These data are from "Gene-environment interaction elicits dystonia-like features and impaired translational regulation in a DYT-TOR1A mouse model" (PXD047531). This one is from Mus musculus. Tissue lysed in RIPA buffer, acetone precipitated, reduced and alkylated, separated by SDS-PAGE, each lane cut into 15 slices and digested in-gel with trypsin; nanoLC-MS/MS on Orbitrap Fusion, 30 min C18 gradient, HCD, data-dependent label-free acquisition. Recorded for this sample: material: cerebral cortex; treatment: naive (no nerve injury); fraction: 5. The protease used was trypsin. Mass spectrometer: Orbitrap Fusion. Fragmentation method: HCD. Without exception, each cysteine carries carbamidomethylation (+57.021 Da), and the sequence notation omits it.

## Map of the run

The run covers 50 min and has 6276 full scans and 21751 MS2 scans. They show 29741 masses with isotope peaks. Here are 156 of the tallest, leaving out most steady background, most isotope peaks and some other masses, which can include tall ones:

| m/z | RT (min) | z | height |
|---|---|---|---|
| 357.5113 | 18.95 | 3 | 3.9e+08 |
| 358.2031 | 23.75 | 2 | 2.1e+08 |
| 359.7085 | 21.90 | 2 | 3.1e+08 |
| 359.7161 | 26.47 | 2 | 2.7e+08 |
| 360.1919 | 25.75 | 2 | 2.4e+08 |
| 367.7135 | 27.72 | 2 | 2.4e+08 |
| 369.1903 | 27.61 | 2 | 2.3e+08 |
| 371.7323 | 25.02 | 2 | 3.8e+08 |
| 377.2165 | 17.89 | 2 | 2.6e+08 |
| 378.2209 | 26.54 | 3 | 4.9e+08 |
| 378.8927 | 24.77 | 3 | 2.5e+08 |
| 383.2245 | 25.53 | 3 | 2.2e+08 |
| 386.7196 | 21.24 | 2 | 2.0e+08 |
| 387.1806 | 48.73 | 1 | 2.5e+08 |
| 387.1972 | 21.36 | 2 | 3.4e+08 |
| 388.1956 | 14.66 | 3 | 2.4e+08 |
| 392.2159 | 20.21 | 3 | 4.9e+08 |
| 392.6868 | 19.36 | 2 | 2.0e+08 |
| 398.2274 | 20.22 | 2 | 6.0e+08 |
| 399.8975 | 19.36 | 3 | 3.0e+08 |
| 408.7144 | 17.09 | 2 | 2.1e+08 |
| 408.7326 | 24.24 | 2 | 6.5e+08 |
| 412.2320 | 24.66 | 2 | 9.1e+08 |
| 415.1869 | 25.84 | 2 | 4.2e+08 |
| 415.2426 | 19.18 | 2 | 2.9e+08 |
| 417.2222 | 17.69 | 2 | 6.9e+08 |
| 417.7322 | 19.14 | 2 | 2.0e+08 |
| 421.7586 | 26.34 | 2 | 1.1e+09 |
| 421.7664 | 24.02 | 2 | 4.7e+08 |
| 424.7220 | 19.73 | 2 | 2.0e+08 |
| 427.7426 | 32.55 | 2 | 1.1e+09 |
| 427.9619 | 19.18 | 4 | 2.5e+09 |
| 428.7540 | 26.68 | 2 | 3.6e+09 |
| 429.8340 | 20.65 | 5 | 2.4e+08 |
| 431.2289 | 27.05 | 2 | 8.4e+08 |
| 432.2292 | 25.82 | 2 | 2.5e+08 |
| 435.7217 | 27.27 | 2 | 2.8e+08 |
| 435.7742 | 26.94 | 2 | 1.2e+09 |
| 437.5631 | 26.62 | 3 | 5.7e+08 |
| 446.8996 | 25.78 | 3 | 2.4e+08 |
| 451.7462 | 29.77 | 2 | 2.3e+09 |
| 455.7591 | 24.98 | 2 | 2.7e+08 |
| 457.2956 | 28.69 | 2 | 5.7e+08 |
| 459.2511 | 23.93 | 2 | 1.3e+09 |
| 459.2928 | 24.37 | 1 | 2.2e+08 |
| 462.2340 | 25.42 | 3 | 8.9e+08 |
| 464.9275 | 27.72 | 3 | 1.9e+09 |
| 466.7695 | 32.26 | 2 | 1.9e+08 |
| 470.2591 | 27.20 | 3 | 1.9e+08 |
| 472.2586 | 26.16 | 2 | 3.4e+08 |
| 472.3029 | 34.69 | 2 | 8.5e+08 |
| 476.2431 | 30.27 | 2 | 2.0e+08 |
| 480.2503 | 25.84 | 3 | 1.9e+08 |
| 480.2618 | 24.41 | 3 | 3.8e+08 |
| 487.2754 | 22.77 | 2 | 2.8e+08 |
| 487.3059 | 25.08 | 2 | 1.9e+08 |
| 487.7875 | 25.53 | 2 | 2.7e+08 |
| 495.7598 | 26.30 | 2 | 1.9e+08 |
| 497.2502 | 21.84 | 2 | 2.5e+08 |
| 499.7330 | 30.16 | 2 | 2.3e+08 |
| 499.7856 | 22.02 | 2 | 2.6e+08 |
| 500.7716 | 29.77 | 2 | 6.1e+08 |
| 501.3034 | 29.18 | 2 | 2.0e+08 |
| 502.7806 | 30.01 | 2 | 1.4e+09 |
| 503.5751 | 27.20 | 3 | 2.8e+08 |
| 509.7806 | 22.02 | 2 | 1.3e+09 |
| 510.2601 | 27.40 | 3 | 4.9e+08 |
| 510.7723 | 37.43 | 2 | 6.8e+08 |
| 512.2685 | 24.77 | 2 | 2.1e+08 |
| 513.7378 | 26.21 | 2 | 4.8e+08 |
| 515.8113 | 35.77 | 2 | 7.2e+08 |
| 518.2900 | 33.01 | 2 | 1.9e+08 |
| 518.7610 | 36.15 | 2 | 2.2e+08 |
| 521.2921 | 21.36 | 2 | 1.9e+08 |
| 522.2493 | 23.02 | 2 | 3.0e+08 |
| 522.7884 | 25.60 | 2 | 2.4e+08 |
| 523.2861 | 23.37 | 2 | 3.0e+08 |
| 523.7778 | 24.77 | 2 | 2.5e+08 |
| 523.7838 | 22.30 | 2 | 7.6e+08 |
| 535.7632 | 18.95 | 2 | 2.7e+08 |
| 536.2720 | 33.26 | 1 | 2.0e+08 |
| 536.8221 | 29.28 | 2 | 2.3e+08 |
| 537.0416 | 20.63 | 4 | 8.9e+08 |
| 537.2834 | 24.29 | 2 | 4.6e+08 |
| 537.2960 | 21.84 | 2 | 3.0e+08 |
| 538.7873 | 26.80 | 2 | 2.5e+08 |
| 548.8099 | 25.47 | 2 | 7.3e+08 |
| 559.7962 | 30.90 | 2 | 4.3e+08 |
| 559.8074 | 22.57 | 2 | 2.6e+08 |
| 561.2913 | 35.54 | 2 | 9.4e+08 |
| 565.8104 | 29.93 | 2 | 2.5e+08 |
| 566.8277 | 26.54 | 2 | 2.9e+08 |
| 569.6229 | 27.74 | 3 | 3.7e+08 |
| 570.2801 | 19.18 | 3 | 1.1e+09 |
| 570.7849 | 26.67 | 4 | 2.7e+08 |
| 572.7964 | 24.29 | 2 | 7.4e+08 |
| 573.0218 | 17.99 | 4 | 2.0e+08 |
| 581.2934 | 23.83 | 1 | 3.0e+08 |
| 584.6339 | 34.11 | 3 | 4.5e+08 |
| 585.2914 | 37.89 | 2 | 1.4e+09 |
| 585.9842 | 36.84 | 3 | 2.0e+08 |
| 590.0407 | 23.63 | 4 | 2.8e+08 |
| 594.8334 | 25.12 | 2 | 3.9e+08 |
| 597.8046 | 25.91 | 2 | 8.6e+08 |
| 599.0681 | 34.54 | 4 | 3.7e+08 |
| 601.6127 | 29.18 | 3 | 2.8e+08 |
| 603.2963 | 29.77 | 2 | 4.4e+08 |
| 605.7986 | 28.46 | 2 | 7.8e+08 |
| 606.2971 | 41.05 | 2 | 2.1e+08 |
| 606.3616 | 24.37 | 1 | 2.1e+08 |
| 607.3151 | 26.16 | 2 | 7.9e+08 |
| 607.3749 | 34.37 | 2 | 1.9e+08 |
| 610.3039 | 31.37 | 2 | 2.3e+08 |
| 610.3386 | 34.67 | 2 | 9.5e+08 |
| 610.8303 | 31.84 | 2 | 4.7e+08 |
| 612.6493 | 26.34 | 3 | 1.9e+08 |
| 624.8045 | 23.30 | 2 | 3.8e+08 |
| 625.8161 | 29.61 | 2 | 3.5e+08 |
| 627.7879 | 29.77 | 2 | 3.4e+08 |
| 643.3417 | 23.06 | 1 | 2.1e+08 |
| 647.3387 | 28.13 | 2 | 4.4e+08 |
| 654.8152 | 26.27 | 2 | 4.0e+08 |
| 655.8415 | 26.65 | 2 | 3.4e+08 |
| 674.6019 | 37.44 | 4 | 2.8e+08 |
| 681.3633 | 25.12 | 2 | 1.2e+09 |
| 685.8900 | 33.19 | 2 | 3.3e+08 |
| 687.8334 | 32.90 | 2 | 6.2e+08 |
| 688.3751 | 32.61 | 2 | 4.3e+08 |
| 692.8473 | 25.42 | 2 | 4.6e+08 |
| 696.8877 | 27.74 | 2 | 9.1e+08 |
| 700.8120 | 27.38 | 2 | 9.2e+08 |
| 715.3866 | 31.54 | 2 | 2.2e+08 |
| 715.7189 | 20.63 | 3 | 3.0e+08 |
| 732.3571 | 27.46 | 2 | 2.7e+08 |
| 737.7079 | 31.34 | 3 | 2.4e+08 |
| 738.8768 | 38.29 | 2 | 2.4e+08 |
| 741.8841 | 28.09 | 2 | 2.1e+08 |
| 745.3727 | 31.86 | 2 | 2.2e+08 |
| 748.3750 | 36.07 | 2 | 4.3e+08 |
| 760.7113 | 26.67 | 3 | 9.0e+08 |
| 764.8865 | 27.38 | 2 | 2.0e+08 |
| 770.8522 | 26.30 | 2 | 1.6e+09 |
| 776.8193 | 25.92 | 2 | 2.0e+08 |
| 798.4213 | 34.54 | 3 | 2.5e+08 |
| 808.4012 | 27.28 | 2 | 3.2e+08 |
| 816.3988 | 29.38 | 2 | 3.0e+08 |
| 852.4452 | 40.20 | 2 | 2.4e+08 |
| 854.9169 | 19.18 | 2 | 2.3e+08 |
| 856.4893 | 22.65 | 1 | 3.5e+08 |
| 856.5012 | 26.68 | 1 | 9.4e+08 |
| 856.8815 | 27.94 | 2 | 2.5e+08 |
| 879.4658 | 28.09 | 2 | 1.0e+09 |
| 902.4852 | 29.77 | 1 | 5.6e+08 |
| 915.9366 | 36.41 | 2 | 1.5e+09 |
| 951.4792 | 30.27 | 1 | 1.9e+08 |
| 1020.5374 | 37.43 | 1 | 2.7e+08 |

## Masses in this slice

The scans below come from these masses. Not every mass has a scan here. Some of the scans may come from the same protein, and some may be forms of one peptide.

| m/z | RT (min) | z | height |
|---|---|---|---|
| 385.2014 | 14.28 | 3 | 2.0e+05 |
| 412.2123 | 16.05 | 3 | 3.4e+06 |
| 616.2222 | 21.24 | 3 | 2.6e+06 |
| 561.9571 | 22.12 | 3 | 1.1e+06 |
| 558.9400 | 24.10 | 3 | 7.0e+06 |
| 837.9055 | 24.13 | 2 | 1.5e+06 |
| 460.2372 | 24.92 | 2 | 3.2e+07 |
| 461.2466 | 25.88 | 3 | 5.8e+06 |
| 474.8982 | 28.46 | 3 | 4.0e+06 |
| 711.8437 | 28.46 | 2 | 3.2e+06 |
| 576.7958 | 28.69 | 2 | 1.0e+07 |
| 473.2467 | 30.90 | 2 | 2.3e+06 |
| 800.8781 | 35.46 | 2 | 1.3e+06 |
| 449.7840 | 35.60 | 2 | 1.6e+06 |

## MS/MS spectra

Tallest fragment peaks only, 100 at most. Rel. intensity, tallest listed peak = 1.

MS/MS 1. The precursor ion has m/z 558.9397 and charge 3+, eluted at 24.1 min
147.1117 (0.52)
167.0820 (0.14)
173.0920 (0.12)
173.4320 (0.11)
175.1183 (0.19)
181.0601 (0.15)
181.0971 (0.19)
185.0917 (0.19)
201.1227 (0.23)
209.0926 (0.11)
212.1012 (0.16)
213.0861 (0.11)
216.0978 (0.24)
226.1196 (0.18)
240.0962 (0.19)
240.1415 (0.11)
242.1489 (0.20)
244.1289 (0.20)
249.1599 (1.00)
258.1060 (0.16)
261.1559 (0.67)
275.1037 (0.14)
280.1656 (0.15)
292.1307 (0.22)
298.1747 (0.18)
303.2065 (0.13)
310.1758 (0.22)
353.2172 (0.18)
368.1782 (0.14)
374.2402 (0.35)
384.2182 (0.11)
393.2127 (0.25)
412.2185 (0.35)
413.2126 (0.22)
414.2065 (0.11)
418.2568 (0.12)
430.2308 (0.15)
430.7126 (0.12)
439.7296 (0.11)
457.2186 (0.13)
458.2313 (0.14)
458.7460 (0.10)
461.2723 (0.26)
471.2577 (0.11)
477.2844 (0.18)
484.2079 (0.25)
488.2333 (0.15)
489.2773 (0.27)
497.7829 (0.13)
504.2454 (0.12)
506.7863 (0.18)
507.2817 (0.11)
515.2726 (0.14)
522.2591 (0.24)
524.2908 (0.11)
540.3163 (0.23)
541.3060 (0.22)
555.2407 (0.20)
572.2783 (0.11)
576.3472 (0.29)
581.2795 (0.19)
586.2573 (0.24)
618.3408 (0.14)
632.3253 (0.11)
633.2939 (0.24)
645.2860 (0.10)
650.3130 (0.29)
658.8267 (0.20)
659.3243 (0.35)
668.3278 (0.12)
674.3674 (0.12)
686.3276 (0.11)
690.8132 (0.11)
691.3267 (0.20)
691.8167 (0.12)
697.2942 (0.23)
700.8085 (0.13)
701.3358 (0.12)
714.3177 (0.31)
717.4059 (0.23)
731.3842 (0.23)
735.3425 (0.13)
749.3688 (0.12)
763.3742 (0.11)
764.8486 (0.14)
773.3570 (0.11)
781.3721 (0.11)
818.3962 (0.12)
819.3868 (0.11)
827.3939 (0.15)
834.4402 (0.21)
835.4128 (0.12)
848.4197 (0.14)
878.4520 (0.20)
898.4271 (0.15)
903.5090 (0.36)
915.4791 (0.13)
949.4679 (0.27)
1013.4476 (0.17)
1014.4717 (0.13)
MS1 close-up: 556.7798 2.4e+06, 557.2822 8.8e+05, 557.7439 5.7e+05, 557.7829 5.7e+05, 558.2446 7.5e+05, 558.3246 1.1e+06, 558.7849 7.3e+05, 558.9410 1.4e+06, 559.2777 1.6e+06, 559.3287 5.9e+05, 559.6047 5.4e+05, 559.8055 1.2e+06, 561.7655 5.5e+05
Ions assigned: 147.11 is y1+; 310.18 is y2+; 457.22 is y3+; 586.26 is y4+; 714.32 is y5+; 827.39 is y6+; 414.21 is y6++; 898.43 is y7+; 1013.45 is y8+; 781.37 is y12++; 848.42 is b7+; 764.85 is b12++; 393.21 is y3-CH4SO+; 522.26 is y4-CH4SO+; 650.31 is y5-CH4SO+; 697.29 is y5-NH3+; 834.44 is y7-CH4SO+; 949.47 is y8-CH4SO+; 690.81 is y11-H2O++; 691.33 is y11-NH3++; 749.37 is y12-CH4SO++; 249.16 is a2+
Match: LYQEKDALQEM[Oxidation]YK
Conf.: 99%

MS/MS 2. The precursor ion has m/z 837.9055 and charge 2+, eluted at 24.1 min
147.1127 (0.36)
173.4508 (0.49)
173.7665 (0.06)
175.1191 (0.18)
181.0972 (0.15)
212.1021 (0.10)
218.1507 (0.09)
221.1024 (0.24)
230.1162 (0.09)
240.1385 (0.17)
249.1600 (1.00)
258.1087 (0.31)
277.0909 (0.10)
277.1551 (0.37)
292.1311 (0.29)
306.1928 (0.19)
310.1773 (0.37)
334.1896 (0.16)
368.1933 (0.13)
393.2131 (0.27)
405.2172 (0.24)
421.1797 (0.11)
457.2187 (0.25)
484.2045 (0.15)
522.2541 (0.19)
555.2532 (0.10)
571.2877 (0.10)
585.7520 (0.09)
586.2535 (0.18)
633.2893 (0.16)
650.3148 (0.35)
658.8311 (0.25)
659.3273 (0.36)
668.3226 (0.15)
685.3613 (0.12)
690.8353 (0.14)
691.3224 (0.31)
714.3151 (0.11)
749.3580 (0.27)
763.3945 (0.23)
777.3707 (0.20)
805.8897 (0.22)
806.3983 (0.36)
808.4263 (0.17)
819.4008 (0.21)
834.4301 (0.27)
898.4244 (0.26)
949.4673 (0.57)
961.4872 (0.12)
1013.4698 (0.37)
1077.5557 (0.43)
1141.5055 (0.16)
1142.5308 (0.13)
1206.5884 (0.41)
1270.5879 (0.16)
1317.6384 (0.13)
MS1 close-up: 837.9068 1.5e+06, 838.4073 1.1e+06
Same neutral mass as scan 1, in a different charge state and at about the same time. The peaks in common include that scan's y1+, y2+, y3+, y4+, y5+, y7+ and y8+.
Ions assigned: 147.11 is y1+; 310.18 is y2+; 457.22 is y3+; 586.25 is y4+; 714.32 is y5+; 898.42 is y7+; 1013.47 is y8+; 571.29 is y9++; 1270.59 is y10+; 277.16 is b2+; 405.22 is b3+; 777.37 is b6+; 961.49 is b8+; 393.21 is y3-CH4SO+; 522.25 is y4-CH4SO+; 650.31 is y5-CH4SO+; 763.39 is y6-CH4SO+; 949.47 is y8-CH4SO+; 1077.56 is y9-CH4SO+; 690.84 is y11-H2O++; 691.32 is y11-NH3++; 249.16 is a2+
Match: LYQEKDALQEM[Oxidation]YK
Conf.: 99%

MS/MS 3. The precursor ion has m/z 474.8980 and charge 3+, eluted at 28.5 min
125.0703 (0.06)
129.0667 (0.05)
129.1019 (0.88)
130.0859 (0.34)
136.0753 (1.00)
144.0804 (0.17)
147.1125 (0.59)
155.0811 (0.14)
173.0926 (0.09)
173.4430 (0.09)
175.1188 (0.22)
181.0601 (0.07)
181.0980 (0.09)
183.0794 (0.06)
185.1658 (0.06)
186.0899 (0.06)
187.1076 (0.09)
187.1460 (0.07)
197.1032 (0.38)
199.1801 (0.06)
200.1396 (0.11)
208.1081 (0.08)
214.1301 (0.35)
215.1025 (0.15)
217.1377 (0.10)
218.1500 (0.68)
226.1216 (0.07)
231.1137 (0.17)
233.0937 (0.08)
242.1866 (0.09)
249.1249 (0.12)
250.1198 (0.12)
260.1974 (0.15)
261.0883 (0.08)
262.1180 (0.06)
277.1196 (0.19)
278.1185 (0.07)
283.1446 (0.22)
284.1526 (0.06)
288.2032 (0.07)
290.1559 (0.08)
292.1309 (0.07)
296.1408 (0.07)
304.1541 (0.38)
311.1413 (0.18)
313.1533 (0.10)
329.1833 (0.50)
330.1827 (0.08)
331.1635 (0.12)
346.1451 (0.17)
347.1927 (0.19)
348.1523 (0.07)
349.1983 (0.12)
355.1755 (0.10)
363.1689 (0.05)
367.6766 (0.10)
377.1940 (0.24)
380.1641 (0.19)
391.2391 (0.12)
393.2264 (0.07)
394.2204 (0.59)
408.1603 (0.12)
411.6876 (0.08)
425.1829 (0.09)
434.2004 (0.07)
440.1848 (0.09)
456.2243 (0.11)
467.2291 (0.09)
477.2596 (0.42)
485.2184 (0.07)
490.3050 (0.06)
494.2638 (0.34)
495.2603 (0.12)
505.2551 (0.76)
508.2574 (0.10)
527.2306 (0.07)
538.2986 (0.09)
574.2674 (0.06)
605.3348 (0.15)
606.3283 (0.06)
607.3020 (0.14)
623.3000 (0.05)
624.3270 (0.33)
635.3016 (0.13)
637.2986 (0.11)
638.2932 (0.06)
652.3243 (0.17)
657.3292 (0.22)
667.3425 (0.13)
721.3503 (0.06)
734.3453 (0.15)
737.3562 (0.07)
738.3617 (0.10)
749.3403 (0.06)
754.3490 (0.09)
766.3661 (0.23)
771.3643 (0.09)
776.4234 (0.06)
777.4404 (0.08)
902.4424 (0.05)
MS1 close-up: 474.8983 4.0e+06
Ions assigned: 147.11 is y1+; 218.15 is y2+; 347.19 is y3+; 494.26 is y4+; 657.33 is y5+; 771.36 is y6+; 214.13 is b2+; 377.19 is b3+; 505.26 is b4+; 652.32 is b5+; 766.37 is b6+; 129.10 is y1-H2O+; 130.09 is y1-NH3+; 200.14 is y2-H2O+; 329.18 is y3-H2O+; 754.35 is y6-NH3+; 197.10 is b2-NH3+; 635.30 is b5-NH3+; 749.34 is b6-NH3+; 349.20 is a3+; 477.26 is a4+; 624.33 is a5+; 425.18 is int. FNY; 440.18 is int. YFE; 136.08 is imm(Y)
Match: GRYQFNYFEAK
Conf.: 99%

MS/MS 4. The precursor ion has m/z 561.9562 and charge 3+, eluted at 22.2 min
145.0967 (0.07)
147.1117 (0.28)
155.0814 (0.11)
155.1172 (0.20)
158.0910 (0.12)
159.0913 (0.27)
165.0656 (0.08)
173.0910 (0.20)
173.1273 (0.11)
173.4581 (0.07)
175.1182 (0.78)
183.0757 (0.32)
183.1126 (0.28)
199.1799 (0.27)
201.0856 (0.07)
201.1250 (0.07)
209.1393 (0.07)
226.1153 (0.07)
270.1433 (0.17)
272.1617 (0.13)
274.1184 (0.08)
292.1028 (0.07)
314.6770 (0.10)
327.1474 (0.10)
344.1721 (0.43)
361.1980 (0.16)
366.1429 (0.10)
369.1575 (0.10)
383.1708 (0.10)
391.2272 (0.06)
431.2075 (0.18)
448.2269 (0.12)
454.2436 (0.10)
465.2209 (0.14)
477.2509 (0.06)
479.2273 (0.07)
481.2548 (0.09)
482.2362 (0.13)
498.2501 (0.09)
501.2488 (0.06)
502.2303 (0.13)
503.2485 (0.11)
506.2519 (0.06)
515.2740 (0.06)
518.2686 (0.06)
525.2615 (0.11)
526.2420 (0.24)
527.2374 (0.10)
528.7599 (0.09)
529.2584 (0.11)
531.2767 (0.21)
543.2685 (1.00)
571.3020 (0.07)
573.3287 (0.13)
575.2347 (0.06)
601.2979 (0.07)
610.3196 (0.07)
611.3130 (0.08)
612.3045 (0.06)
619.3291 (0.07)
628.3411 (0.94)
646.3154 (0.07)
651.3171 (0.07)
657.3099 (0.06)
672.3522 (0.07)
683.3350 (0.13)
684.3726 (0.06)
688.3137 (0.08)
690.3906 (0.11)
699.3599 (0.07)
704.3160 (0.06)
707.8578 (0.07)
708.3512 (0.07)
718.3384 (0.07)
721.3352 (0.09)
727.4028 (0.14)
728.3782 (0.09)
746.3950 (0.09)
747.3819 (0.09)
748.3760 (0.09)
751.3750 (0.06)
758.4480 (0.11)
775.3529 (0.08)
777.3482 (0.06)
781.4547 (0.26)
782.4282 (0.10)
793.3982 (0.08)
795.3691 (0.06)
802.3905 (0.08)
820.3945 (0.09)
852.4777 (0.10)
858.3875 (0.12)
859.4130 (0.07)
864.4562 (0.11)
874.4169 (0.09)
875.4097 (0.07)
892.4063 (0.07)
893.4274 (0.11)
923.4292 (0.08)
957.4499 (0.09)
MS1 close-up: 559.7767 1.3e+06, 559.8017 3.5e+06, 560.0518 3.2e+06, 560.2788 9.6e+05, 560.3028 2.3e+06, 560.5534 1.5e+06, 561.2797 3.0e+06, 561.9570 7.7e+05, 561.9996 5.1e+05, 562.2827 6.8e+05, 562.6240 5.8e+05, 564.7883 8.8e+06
Ions assigned: 147.11 is y1+; 531.28 is y6+; 628.34 is y7+; 314.68 is y7++; 727.40 is y8+; 864.46 is y9+; 651.32 is y13++; 707.86 is y14++; 751.38 is y15++; 501.25 is y15+++; 183.11 is b2+; 270.14 is b3+; 498.25 is b5+; 612.30 is b6+; 683.34 is b7+; 820.39 is b8+; 957.45 is b9+; 479.23 is b9++; 528.76 is b10++; 611.31 is y7-NH3+; 699.36 is y14-NH3++; 802.39 is b8-H2O+; 155.12 is a2+; 482.24 is int. PGGGNV; 529.26 is b10++ 13C
Match: [Delta:H(2)C(2)]-VGSLDNAHHVPGGGNVK
Conf.: 85%

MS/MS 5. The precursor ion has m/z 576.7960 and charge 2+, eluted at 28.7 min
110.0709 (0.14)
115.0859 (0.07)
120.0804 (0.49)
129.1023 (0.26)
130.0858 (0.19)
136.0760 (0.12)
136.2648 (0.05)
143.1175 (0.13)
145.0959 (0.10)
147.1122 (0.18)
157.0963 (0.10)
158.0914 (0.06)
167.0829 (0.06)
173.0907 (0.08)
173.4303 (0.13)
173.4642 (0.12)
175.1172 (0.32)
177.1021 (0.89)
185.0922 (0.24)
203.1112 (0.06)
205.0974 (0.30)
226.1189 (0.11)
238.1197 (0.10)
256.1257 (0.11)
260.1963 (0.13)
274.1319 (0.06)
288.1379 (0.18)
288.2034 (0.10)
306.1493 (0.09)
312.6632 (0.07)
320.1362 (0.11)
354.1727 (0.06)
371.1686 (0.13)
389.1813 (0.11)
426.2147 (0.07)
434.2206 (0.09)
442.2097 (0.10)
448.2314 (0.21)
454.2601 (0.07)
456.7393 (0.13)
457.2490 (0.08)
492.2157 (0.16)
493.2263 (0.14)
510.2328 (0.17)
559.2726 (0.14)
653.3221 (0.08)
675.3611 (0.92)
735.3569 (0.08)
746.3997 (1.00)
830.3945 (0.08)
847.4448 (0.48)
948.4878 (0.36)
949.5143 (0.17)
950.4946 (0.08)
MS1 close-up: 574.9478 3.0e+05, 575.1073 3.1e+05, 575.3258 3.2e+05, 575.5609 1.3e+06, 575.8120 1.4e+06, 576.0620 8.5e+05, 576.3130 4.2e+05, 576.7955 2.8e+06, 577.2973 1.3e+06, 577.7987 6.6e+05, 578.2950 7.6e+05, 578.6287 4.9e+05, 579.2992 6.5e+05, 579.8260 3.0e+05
Ions assigned: 175.12 is y1+; 288.20 is y2+; 448.23 is y3+; 675.36 is y5+; 746.40 is y6+; 847.44 is y7+; 948.49 is y8+; 205.10 is b2+; 306.15 is b3+; 158.09 is y1-NH3+; 559.27 is y4-NH3+; 288.14 is b3-H2O+; 389.18 is b4-H2O+; 177.10 is a2+; 145.10 is int. TA-CO; 173.09 is int. TA; 120.08 is imm(F)
Match: GFTTAVQCLR
Conf.: 99%

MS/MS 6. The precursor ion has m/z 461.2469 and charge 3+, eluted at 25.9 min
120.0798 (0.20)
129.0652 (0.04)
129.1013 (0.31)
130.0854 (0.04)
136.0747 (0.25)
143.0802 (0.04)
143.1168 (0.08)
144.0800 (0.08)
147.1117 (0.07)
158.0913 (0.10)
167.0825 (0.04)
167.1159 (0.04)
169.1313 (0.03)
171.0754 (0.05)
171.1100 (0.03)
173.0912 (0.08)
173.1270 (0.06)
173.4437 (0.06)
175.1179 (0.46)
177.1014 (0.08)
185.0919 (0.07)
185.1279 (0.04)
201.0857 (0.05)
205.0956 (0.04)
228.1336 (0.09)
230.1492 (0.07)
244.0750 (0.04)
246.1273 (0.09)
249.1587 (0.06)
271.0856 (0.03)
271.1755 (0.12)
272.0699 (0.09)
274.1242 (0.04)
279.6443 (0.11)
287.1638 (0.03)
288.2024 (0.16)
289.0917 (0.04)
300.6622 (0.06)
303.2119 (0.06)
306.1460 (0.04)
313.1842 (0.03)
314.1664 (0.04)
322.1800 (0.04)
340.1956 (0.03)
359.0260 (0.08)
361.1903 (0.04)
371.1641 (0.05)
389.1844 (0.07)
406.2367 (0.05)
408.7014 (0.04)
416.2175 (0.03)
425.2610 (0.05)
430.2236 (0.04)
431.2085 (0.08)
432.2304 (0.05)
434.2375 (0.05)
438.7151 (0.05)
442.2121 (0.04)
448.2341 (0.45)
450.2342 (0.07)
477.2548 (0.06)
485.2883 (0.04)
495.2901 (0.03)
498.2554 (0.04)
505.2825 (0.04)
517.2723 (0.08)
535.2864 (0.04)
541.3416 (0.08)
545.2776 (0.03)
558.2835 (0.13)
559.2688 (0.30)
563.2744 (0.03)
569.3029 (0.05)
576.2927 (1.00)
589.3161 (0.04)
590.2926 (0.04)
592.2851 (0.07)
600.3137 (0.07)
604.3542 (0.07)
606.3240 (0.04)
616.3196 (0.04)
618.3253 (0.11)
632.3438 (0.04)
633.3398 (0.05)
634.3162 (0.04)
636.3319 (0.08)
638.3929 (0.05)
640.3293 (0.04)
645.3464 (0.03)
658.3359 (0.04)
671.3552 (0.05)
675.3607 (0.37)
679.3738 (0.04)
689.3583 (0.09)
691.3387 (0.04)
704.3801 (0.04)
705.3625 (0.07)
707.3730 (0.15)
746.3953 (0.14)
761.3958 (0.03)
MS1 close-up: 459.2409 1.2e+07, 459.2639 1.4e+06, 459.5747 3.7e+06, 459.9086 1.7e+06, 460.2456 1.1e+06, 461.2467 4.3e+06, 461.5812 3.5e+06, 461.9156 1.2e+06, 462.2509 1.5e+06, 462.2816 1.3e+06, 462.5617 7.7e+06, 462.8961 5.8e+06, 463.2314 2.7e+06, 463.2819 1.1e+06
Compared with scan 5, the neutral mass is about 229.14 Da heavier. The peaks in common include that scan's y1+, y2+, y3+, y5+ and y6+. Shifted by that mass: scan 5's b2+ to 434.24 (b4+ here), b3+ to 535.29 (b5+ here).
Ions assigned: 175.12 is y1+; 288.20 is y2+; 448.23 is y3+; 576.29 is y4+; 675.36 is y5+; 746.40 is y6+; 230.15 is b2+; 434.24 is b4+; 535.29 is b5+; 636.33 is b6+; 707.37 is b7+; 158.09 is y1-NH3+; 271.18 is y2-NH3+; 430.22 is y3-H2O+; 431.21 is y3-NH3+; 558.28 is y4-H2O+; 559.27 is y4-NH3+; 658.34 is y5-NH3+; 517.27 is b5-H2O+; 618.33 is b6-H2O+; 689.36 is b7-H2O+; 679.37 is a7+; 173.09 is int. TA; 177.10 is int. GF-CO; 205.10 is int. GF; 228.13 is int. VQ; 306.15 is int. GFT; 120.08 is imm(F)
Match: TKGFTTAVQCLR
Conf.: 98%

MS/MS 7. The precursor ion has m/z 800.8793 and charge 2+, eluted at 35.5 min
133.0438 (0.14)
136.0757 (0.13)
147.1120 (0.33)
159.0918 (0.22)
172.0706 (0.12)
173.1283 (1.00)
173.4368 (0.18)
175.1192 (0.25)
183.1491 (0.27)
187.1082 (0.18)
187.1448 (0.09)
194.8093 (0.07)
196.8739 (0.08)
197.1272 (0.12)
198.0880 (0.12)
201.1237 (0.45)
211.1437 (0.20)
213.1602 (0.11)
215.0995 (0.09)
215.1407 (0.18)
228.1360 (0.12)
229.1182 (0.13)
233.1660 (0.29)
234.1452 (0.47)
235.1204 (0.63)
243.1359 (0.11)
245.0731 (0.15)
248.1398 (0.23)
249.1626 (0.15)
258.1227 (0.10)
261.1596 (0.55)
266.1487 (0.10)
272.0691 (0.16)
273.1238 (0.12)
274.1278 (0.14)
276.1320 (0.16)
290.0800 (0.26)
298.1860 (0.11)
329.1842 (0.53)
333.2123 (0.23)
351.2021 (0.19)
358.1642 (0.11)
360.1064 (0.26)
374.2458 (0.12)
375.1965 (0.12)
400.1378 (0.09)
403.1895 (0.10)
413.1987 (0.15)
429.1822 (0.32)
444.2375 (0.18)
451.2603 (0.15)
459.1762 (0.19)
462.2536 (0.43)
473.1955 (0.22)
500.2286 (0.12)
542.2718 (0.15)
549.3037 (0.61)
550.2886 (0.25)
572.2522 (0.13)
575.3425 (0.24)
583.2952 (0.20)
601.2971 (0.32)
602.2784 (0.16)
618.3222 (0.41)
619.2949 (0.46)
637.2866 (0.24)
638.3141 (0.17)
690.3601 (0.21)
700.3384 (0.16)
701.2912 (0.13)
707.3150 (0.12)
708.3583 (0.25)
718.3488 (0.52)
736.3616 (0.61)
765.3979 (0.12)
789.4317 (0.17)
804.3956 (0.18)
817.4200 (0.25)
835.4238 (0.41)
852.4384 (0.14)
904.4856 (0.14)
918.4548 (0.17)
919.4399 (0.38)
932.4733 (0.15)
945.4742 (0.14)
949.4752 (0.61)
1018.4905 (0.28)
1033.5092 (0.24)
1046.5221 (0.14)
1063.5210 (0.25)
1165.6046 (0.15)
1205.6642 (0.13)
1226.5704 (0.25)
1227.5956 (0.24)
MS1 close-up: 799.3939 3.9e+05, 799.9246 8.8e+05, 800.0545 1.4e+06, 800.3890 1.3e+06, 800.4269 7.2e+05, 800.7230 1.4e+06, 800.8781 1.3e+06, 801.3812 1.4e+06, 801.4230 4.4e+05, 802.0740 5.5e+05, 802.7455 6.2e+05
Ions assigned: -
Match: none found

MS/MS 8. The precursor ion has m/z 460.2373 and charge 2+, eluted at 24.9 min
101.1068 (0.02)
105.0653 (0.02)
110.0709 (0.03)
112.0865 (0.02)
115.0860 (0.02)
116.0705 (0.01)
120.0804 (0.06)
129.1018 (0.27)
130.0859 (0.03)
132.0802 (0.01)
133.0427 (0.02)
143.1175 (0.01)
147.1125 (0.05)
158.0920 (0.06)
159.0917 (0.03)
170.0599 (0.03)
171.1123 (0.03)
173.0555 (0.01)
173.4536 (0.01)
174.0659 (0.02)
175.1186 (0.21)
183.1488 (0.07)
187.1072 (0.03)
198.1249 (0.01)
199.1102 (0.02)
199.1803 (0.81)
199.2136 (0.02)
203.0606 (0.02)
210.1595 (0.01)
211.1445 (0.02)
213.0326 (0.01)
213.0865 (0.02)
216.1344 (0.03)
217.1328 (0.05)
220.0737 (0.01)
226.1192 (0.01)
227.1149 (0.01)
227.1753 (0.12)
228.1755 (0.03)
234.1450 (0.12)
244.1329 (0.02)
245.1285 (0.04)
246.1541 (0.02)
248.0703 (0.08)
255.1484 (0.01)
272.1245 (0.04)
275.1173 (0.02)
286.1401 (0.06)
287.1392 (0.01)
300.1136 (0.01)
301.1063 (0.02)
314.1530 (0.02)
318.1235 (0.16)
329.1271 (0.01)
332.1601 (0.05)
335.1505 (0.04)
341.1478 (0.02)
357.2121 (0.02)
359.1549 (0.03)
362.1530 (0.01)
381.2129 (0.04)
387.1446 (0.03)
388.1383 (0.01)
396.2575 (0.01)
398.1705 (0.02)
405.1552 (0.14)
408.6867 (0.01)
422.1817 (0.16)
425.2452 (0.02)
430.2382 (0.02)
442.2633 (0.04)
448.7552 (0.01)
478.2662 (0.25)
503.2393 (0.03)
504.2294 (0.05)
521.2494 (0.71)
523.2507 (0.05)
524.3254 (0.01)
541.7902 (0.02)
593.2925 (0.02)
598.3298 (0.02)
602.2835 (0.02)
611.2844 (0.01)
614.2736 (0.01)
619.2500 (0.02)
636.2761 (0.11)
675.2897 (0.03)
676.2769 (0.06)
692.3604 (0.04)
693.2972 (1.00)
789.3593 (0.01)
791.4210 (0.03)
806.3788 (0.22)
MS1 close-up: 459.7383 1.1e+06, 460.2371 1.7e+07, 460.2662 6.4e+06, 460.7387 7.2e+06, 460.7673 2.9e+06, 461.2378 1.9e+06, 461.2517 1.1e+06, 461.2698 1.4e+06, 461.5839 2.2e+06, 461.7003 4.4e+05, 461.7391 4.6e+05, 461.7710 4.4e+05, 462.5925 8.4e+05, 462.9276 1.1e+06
Ions assigned: 175.12 is y1+; 335.15 is y2+; 422.18 is y3+; 521.25 is y4+; 636.28 is y5+; 693.30 is y6+; 806.38 is y7+; 227.18 is b2+; 158.09 is y1-NH3+; 318.12 is y2-NH3+; 405.16 is y3-NH3+; 503.24 is y4-H2O+; 619.25 is y5-NH3+; 675.29 is y6-H2O+; 676.28 is y6-NH3+; 789.36 is y7-NH3+; 381.21 is b4-H2O+; 199.18 is a2+; 143.12 is int. LG-CO; 171.11 is int. LG; 173.06 is int. GD; 187.11 is int. VS; 220.07 is int. SC-CO; 248.07 is int. SC; 272.12 is int. GDV; 286.14 is int. LGD; 359.15 is int. GDVS; 112.09 is imm(R-NH3); 133.04 is imm(C(cam))
Match: LLGDVSCR
Conf.: 99%

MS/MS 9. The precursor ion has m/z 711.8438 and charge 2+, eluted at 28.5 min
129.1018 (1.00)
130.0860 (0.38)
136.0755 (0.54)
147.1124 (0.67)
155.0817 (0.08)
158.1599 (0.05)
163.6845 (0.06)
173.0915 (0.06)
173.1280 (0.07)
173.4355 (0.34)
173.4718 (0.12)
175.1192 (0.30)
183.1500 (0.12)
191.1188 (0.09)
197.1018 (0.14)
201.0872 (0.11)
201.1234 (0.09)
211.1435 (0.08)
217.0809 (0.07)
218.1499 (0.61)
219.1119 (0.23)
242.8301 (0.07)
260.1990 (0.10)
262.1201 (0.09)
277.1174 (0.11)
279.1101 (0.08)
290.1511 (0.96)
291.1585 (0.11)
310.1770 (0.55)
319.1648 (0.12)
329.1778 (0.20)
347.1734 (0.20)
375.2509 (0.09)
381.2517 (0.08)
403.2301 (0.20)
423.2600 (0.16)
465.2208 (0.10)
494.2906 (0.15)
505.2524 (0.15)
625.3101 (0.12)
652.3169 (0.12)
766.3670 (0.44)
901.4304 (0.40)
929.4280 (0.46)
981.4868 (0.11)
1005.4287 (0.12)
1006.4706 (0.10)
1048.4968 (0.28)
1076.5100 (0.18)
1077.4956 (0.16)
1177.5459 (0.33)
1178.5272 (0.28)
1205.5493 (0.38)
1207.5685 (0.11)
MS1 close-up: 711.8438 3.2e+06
Same neutral mass as scan 3, in a different charge state and at about the same time. The peaks in common include that scan's b4+, b5+, b6+, y1+ and y2+.
Ions assigned: 147.11 is y1+; 218.15 is y2+; 505.25 is b4+; 652.32 is b5+; 766.37 is b6+; 929.43 is b7+; 465.22 is b7++; 1076.51 is b8+; 1205.55 is b9+; 129.10 is y1-H2O+; 130.09 is y1-NH3+; 201.12 is y2-NH3+; 329.18 is y3-H2O+; 197.10 is b2-NH3+; 901.43 is a7+; 1048.50 is a8+; 1177.55 is a9+; 136.08 is imm(Y)
Match: GRYQFNYFEAK
Conf.: 99%

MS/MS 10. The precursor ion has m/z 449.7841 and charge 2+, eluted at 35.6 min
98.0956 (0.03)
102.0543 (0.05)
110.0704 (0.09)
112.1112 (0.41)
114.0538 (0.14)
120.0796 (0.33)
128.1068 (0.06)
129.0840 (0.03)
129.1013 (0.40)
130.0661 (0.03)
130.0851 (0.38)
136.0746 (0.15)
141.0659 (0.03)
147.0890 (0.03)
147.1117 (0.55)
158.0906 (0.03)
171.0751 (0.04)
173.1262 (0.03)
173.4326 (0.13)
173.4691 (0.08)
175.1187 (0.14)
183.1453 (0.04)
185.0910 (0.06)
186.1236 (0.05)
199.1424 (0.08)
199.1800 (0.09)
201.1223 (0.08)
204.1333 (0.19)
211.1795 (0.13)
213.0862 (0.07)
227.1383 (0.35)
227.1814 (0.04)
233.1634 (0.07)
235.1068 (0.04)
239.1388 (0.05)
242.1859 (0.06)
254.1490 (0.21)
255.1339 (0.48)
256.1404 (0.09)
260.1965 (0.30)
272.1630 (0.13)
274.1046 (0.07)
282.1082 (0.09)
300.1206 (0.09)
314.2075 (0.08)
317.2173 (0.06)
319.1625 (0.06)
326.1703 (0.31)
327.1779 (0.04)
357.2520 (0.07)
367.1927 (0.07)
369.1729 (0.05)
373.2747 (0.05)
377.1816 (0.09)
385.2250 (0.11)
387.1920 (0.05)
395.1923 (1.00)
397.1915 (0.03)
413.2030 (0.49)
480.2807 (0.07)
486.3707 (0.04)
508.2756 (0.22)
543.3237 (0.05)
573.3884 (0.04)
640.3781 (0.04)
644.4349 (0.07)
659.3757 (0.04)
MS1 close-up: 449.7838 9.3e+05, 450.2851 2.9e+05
Ions assigned: 147.11 is y1+; 260.20 is y2+; 373.27 is y3+; 486.37 is y4+; 573.39 is y5+; 644.43 is y6+; 255.13 is b2+; 326.17 is b3+; 413.20 is b4+; 129.10 is y1-H2O+; 130.09 is y1-NH3+; 242.19 is y2-H2O+; 314.21 is y6-NH3++; 395.19 is b4-H2O+; 508.28 is b5-H2O+; 112.11 is a1+; 227.14 is a2+; 201.12 is int. SL; 274.10 is int. DAS
Match: [Delta:H(2)C(2)]-LDASLIIK
Conf.: 90%

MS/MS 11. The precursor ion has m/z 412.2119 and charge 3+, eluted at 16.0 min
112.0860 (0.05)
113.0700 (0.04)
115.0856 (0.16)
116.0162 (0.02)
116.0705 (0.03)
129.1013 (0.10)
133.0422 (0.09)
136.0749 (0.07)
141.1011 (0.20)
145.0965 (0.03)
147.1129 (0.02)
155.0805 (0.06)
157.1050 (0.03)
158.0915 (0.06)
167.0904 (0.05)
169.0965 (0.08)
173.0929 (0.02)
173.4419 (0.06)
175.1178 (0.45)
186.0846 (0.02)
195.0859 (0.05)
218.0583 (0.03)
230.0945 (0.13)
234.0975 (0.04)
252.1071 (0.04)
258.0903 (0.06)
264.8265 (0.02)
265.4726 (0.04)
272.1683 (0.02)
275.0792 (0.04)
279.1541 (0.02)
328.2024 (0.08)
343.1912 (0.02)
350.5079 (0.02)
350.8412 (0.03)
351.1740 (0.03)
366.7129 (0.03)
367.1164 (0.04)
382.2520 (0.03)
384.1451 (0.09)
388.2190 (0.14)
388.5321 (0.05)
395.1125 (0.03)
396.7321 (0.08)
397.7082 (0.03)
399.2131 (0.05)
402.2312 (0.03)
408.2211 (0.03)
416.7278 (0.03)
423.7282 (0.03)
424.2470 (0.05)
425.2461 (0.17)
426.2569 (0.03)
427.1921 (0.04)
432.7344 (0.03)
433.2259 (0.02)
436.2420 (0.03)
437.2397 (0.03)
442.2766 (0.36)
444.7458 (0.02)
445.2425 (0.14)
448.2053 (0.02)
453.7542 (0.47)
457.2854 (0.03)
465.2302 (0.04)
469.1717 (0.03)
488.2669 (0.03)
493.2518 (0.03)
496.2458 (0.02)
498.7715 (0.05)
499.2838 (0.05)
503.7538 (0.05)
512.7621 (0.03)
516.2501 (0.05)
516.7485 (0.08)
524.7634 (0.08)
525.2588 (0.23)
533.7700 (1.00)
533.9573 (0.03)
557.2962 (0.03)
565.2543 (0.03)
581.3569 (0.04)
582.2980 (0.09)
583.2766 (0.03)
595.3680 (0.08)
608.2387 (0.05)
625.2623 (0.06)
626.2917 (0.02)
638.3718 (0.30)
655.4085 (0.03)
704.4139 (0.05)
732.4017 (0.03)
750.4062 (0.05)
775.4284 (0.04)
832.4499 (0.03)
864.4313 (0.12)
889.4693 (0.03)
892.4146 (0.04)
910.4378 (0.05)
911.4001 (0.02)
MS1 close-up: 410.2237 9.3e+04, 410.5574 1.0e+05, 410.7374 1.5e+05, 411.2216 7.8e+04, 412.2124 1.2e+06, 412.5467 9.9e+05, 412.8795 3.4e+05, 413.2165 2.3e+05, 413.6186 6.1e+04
Ions assigned: 175.12 is y1+; 442.28 is y4+; 655.41 is y6+; 328.20 is y6++; 396.73 is y7++; 425.25 is y8++; 453.75 is y9++; 533.77 is y10++; 582.30 is y11++; 388.53 is y11+++; 169.10 is b2+; 158.09 is y1-NH3+; 581.36 is y5-NH3+; 638.37 is y6-NH3+; 775.43 is y7-NH3+; 388.22 is y7-NH3++; 832.45 is y8-NH3+; 416.73 is y8-NH3++; 889.47 is y9-NH3+; 445.24 is y9-NH3++; 525.26 is y10-NH3++; 141.10 is a2+; 155.08 is int. PG; 195.09 is int. GH; 218.06 is int. CG; 230.09 is int. PC-CO; 252.11 is int. GGH; 258.09 is int. PC; 275.08 is int. CGG; 112.09 is imm(R-NH3); 133.04 is imm(C(cam))
Match: APCGGHGRPGIR
Conf.: 99%

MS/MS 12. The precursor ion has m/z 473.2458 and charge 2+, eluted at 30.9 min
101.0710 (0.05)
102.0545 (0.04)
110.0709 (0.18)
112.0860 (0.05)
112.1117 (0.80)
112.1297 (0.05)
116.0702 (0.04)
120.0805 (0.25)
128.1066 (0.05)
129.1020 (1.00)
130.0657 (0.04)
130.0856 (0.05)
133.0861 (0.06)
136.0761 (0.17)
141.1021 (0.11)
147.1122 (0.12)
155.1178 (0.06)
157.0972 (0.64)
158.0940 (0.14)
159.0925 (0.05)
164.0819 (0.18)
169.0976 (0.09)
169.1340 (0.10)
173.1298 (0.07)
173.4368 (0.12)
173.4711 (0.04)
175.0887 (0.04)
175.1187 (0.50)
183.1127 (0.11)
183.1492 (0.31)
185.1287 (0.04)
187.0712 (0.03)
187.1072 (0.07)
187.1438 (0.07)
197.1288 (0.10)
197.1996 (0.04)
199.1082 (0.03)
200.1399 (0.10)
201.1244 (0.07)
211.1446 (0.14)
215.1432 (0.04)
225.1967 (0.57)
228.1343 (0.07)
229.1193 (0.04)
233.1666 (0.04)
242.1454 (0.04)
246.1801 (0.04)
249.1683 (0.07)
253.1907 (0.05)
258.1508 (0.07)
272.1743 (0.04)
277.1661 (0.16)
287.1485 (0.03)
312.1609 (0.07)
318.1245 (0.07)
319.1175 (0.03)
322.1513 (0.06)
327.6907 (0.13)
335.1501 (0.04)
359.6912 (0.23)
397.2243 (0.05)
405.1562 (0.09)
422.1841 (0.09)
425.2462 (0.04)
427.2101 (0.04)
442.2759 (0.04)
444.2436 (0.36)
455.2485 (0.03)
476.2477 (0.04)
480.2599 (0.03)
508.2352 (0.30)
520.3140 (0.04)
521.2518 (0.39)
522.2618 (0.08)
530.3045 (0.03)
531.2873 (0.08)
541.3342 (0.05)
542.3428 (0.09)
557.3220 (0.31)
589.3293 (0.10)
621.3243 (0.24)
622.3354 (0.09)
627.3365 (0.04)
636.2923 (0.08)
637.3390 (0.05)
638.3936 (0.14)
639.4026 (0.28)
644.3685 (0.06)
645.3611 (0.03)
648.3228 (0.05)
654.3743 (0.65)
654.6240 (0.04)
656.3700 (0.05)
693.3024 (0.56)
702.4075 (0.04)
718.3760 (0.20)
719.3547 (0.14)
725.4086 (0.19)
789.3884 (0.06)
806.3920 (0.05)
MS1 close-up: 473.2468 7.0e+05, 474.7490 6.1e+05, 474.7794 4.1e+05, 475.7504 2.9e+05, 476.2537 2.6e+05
Compared with scan 8, this peptide measures about 26.02 Da heavier. Recurring here: scan 8's y1+, y2+, y3+, y4+, y6+ and y7+. Moved by the same mass: that scan's b2+ to 253.19.
Ions assigned: 175.12 is y1+; 335.15 is y2+; 422.18 is y3+; 521.25 is y4+; 693.30 is y6+; 806.39 is y7+; 253.19 is b2+; 425.25 is b4+; 158.09 is y1-NH3+; 318.12 is y2-NH3+; 405.16 is y3-NH3+; 112.11 is a1+; 225.20 is a2+; 112.09 is imm(R-NH3)
Match: [Delta:H(2)C(2)]-LLGDVSCR
Conf.: 90%

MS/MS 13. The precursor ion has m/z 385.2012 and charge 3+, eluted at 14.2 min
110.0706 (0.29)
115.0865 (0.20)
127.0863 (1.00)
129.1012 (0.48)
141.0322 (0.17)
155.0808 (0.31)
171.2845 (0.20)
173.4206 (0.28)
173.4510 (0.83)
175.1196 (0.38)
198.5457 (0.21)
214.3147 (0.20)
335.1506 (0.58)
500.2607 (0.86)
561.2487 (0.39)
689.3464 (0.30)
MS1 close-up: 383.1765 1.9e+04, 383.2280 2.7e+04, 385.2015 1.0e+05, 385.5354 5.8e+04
Ions assigned: 175.12 is y1+; 335.15 is y2+; 561.25 is y4+; 689.35 is y5+; 500.26 is y8++; 155.08 is b2+; 127.09 is a2+
Match: GPPGRKPECR
Conf.: 99%

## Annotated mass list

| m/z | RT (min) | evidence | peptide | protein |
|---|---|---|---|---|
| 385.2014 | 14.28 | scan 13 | GPPGRKPECR | Gpr37l1 |
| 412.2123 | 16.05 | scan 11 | APCGGHGRPGIR | Hapln2 |
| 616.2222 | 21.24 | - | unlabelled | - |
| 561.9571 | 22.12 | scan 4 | [Delta:H(2)C(2)]-VGSLDNAHHVPGGGNVK | Map2 |
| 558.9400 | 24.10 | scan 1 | LYQEKDALQEM[Oxidation]YK | Agpat3 |
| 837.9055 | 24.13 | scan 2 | LYQEKDALQEM[Oxidation]YK | Agpat3 |
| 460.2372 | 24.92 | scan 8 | LLGDVSCR | Gpr37l1 |
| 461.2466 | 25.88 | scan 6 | TKGFTTAVQCLR | Agpat3 |
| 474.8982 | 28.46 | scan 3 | GRYQFNYFEAK | Hapln2 |
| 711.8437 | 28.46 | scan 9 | GRYQFNYFEAK | Hapln2 |
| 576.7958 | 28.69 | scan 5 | GFTTAVQCLR | Agpat3 |
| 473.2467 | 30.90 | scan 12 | [Delta:H(2)C(2)]-LLGDVSCR | Gpr37l1 |
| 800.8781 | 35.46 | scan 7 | unlabelled | - |
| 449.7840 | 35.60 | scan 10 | [Delta:H(2)C(2)]-LDASLIIK | Hapln2 |

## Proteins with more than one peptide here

- Scans 1, 2, 5 and 6: 3 peptides of 1-acyl-sn-glycerol-3-phosphate acyltransferase gamma (Agpat3, Q9D517). These scans cover residues 208-219 and 277-289 of its 376 residues.
- Scans 3, 9, 10 and 11: 3 peptides of Hyaluronan and proteoglycan link protein 2 (Hapln2, Q9ESM3). These scans cover residues 110-117, 158-168 and 214-225 of its 341 residues.
- Scans 8, 12 and 13: 2 peptides of G-protein coupled receptor 37-like 1 (Gpr37l1, Q99JG2). These scans cover residues 197-204 and 337-346 of its 481 residues.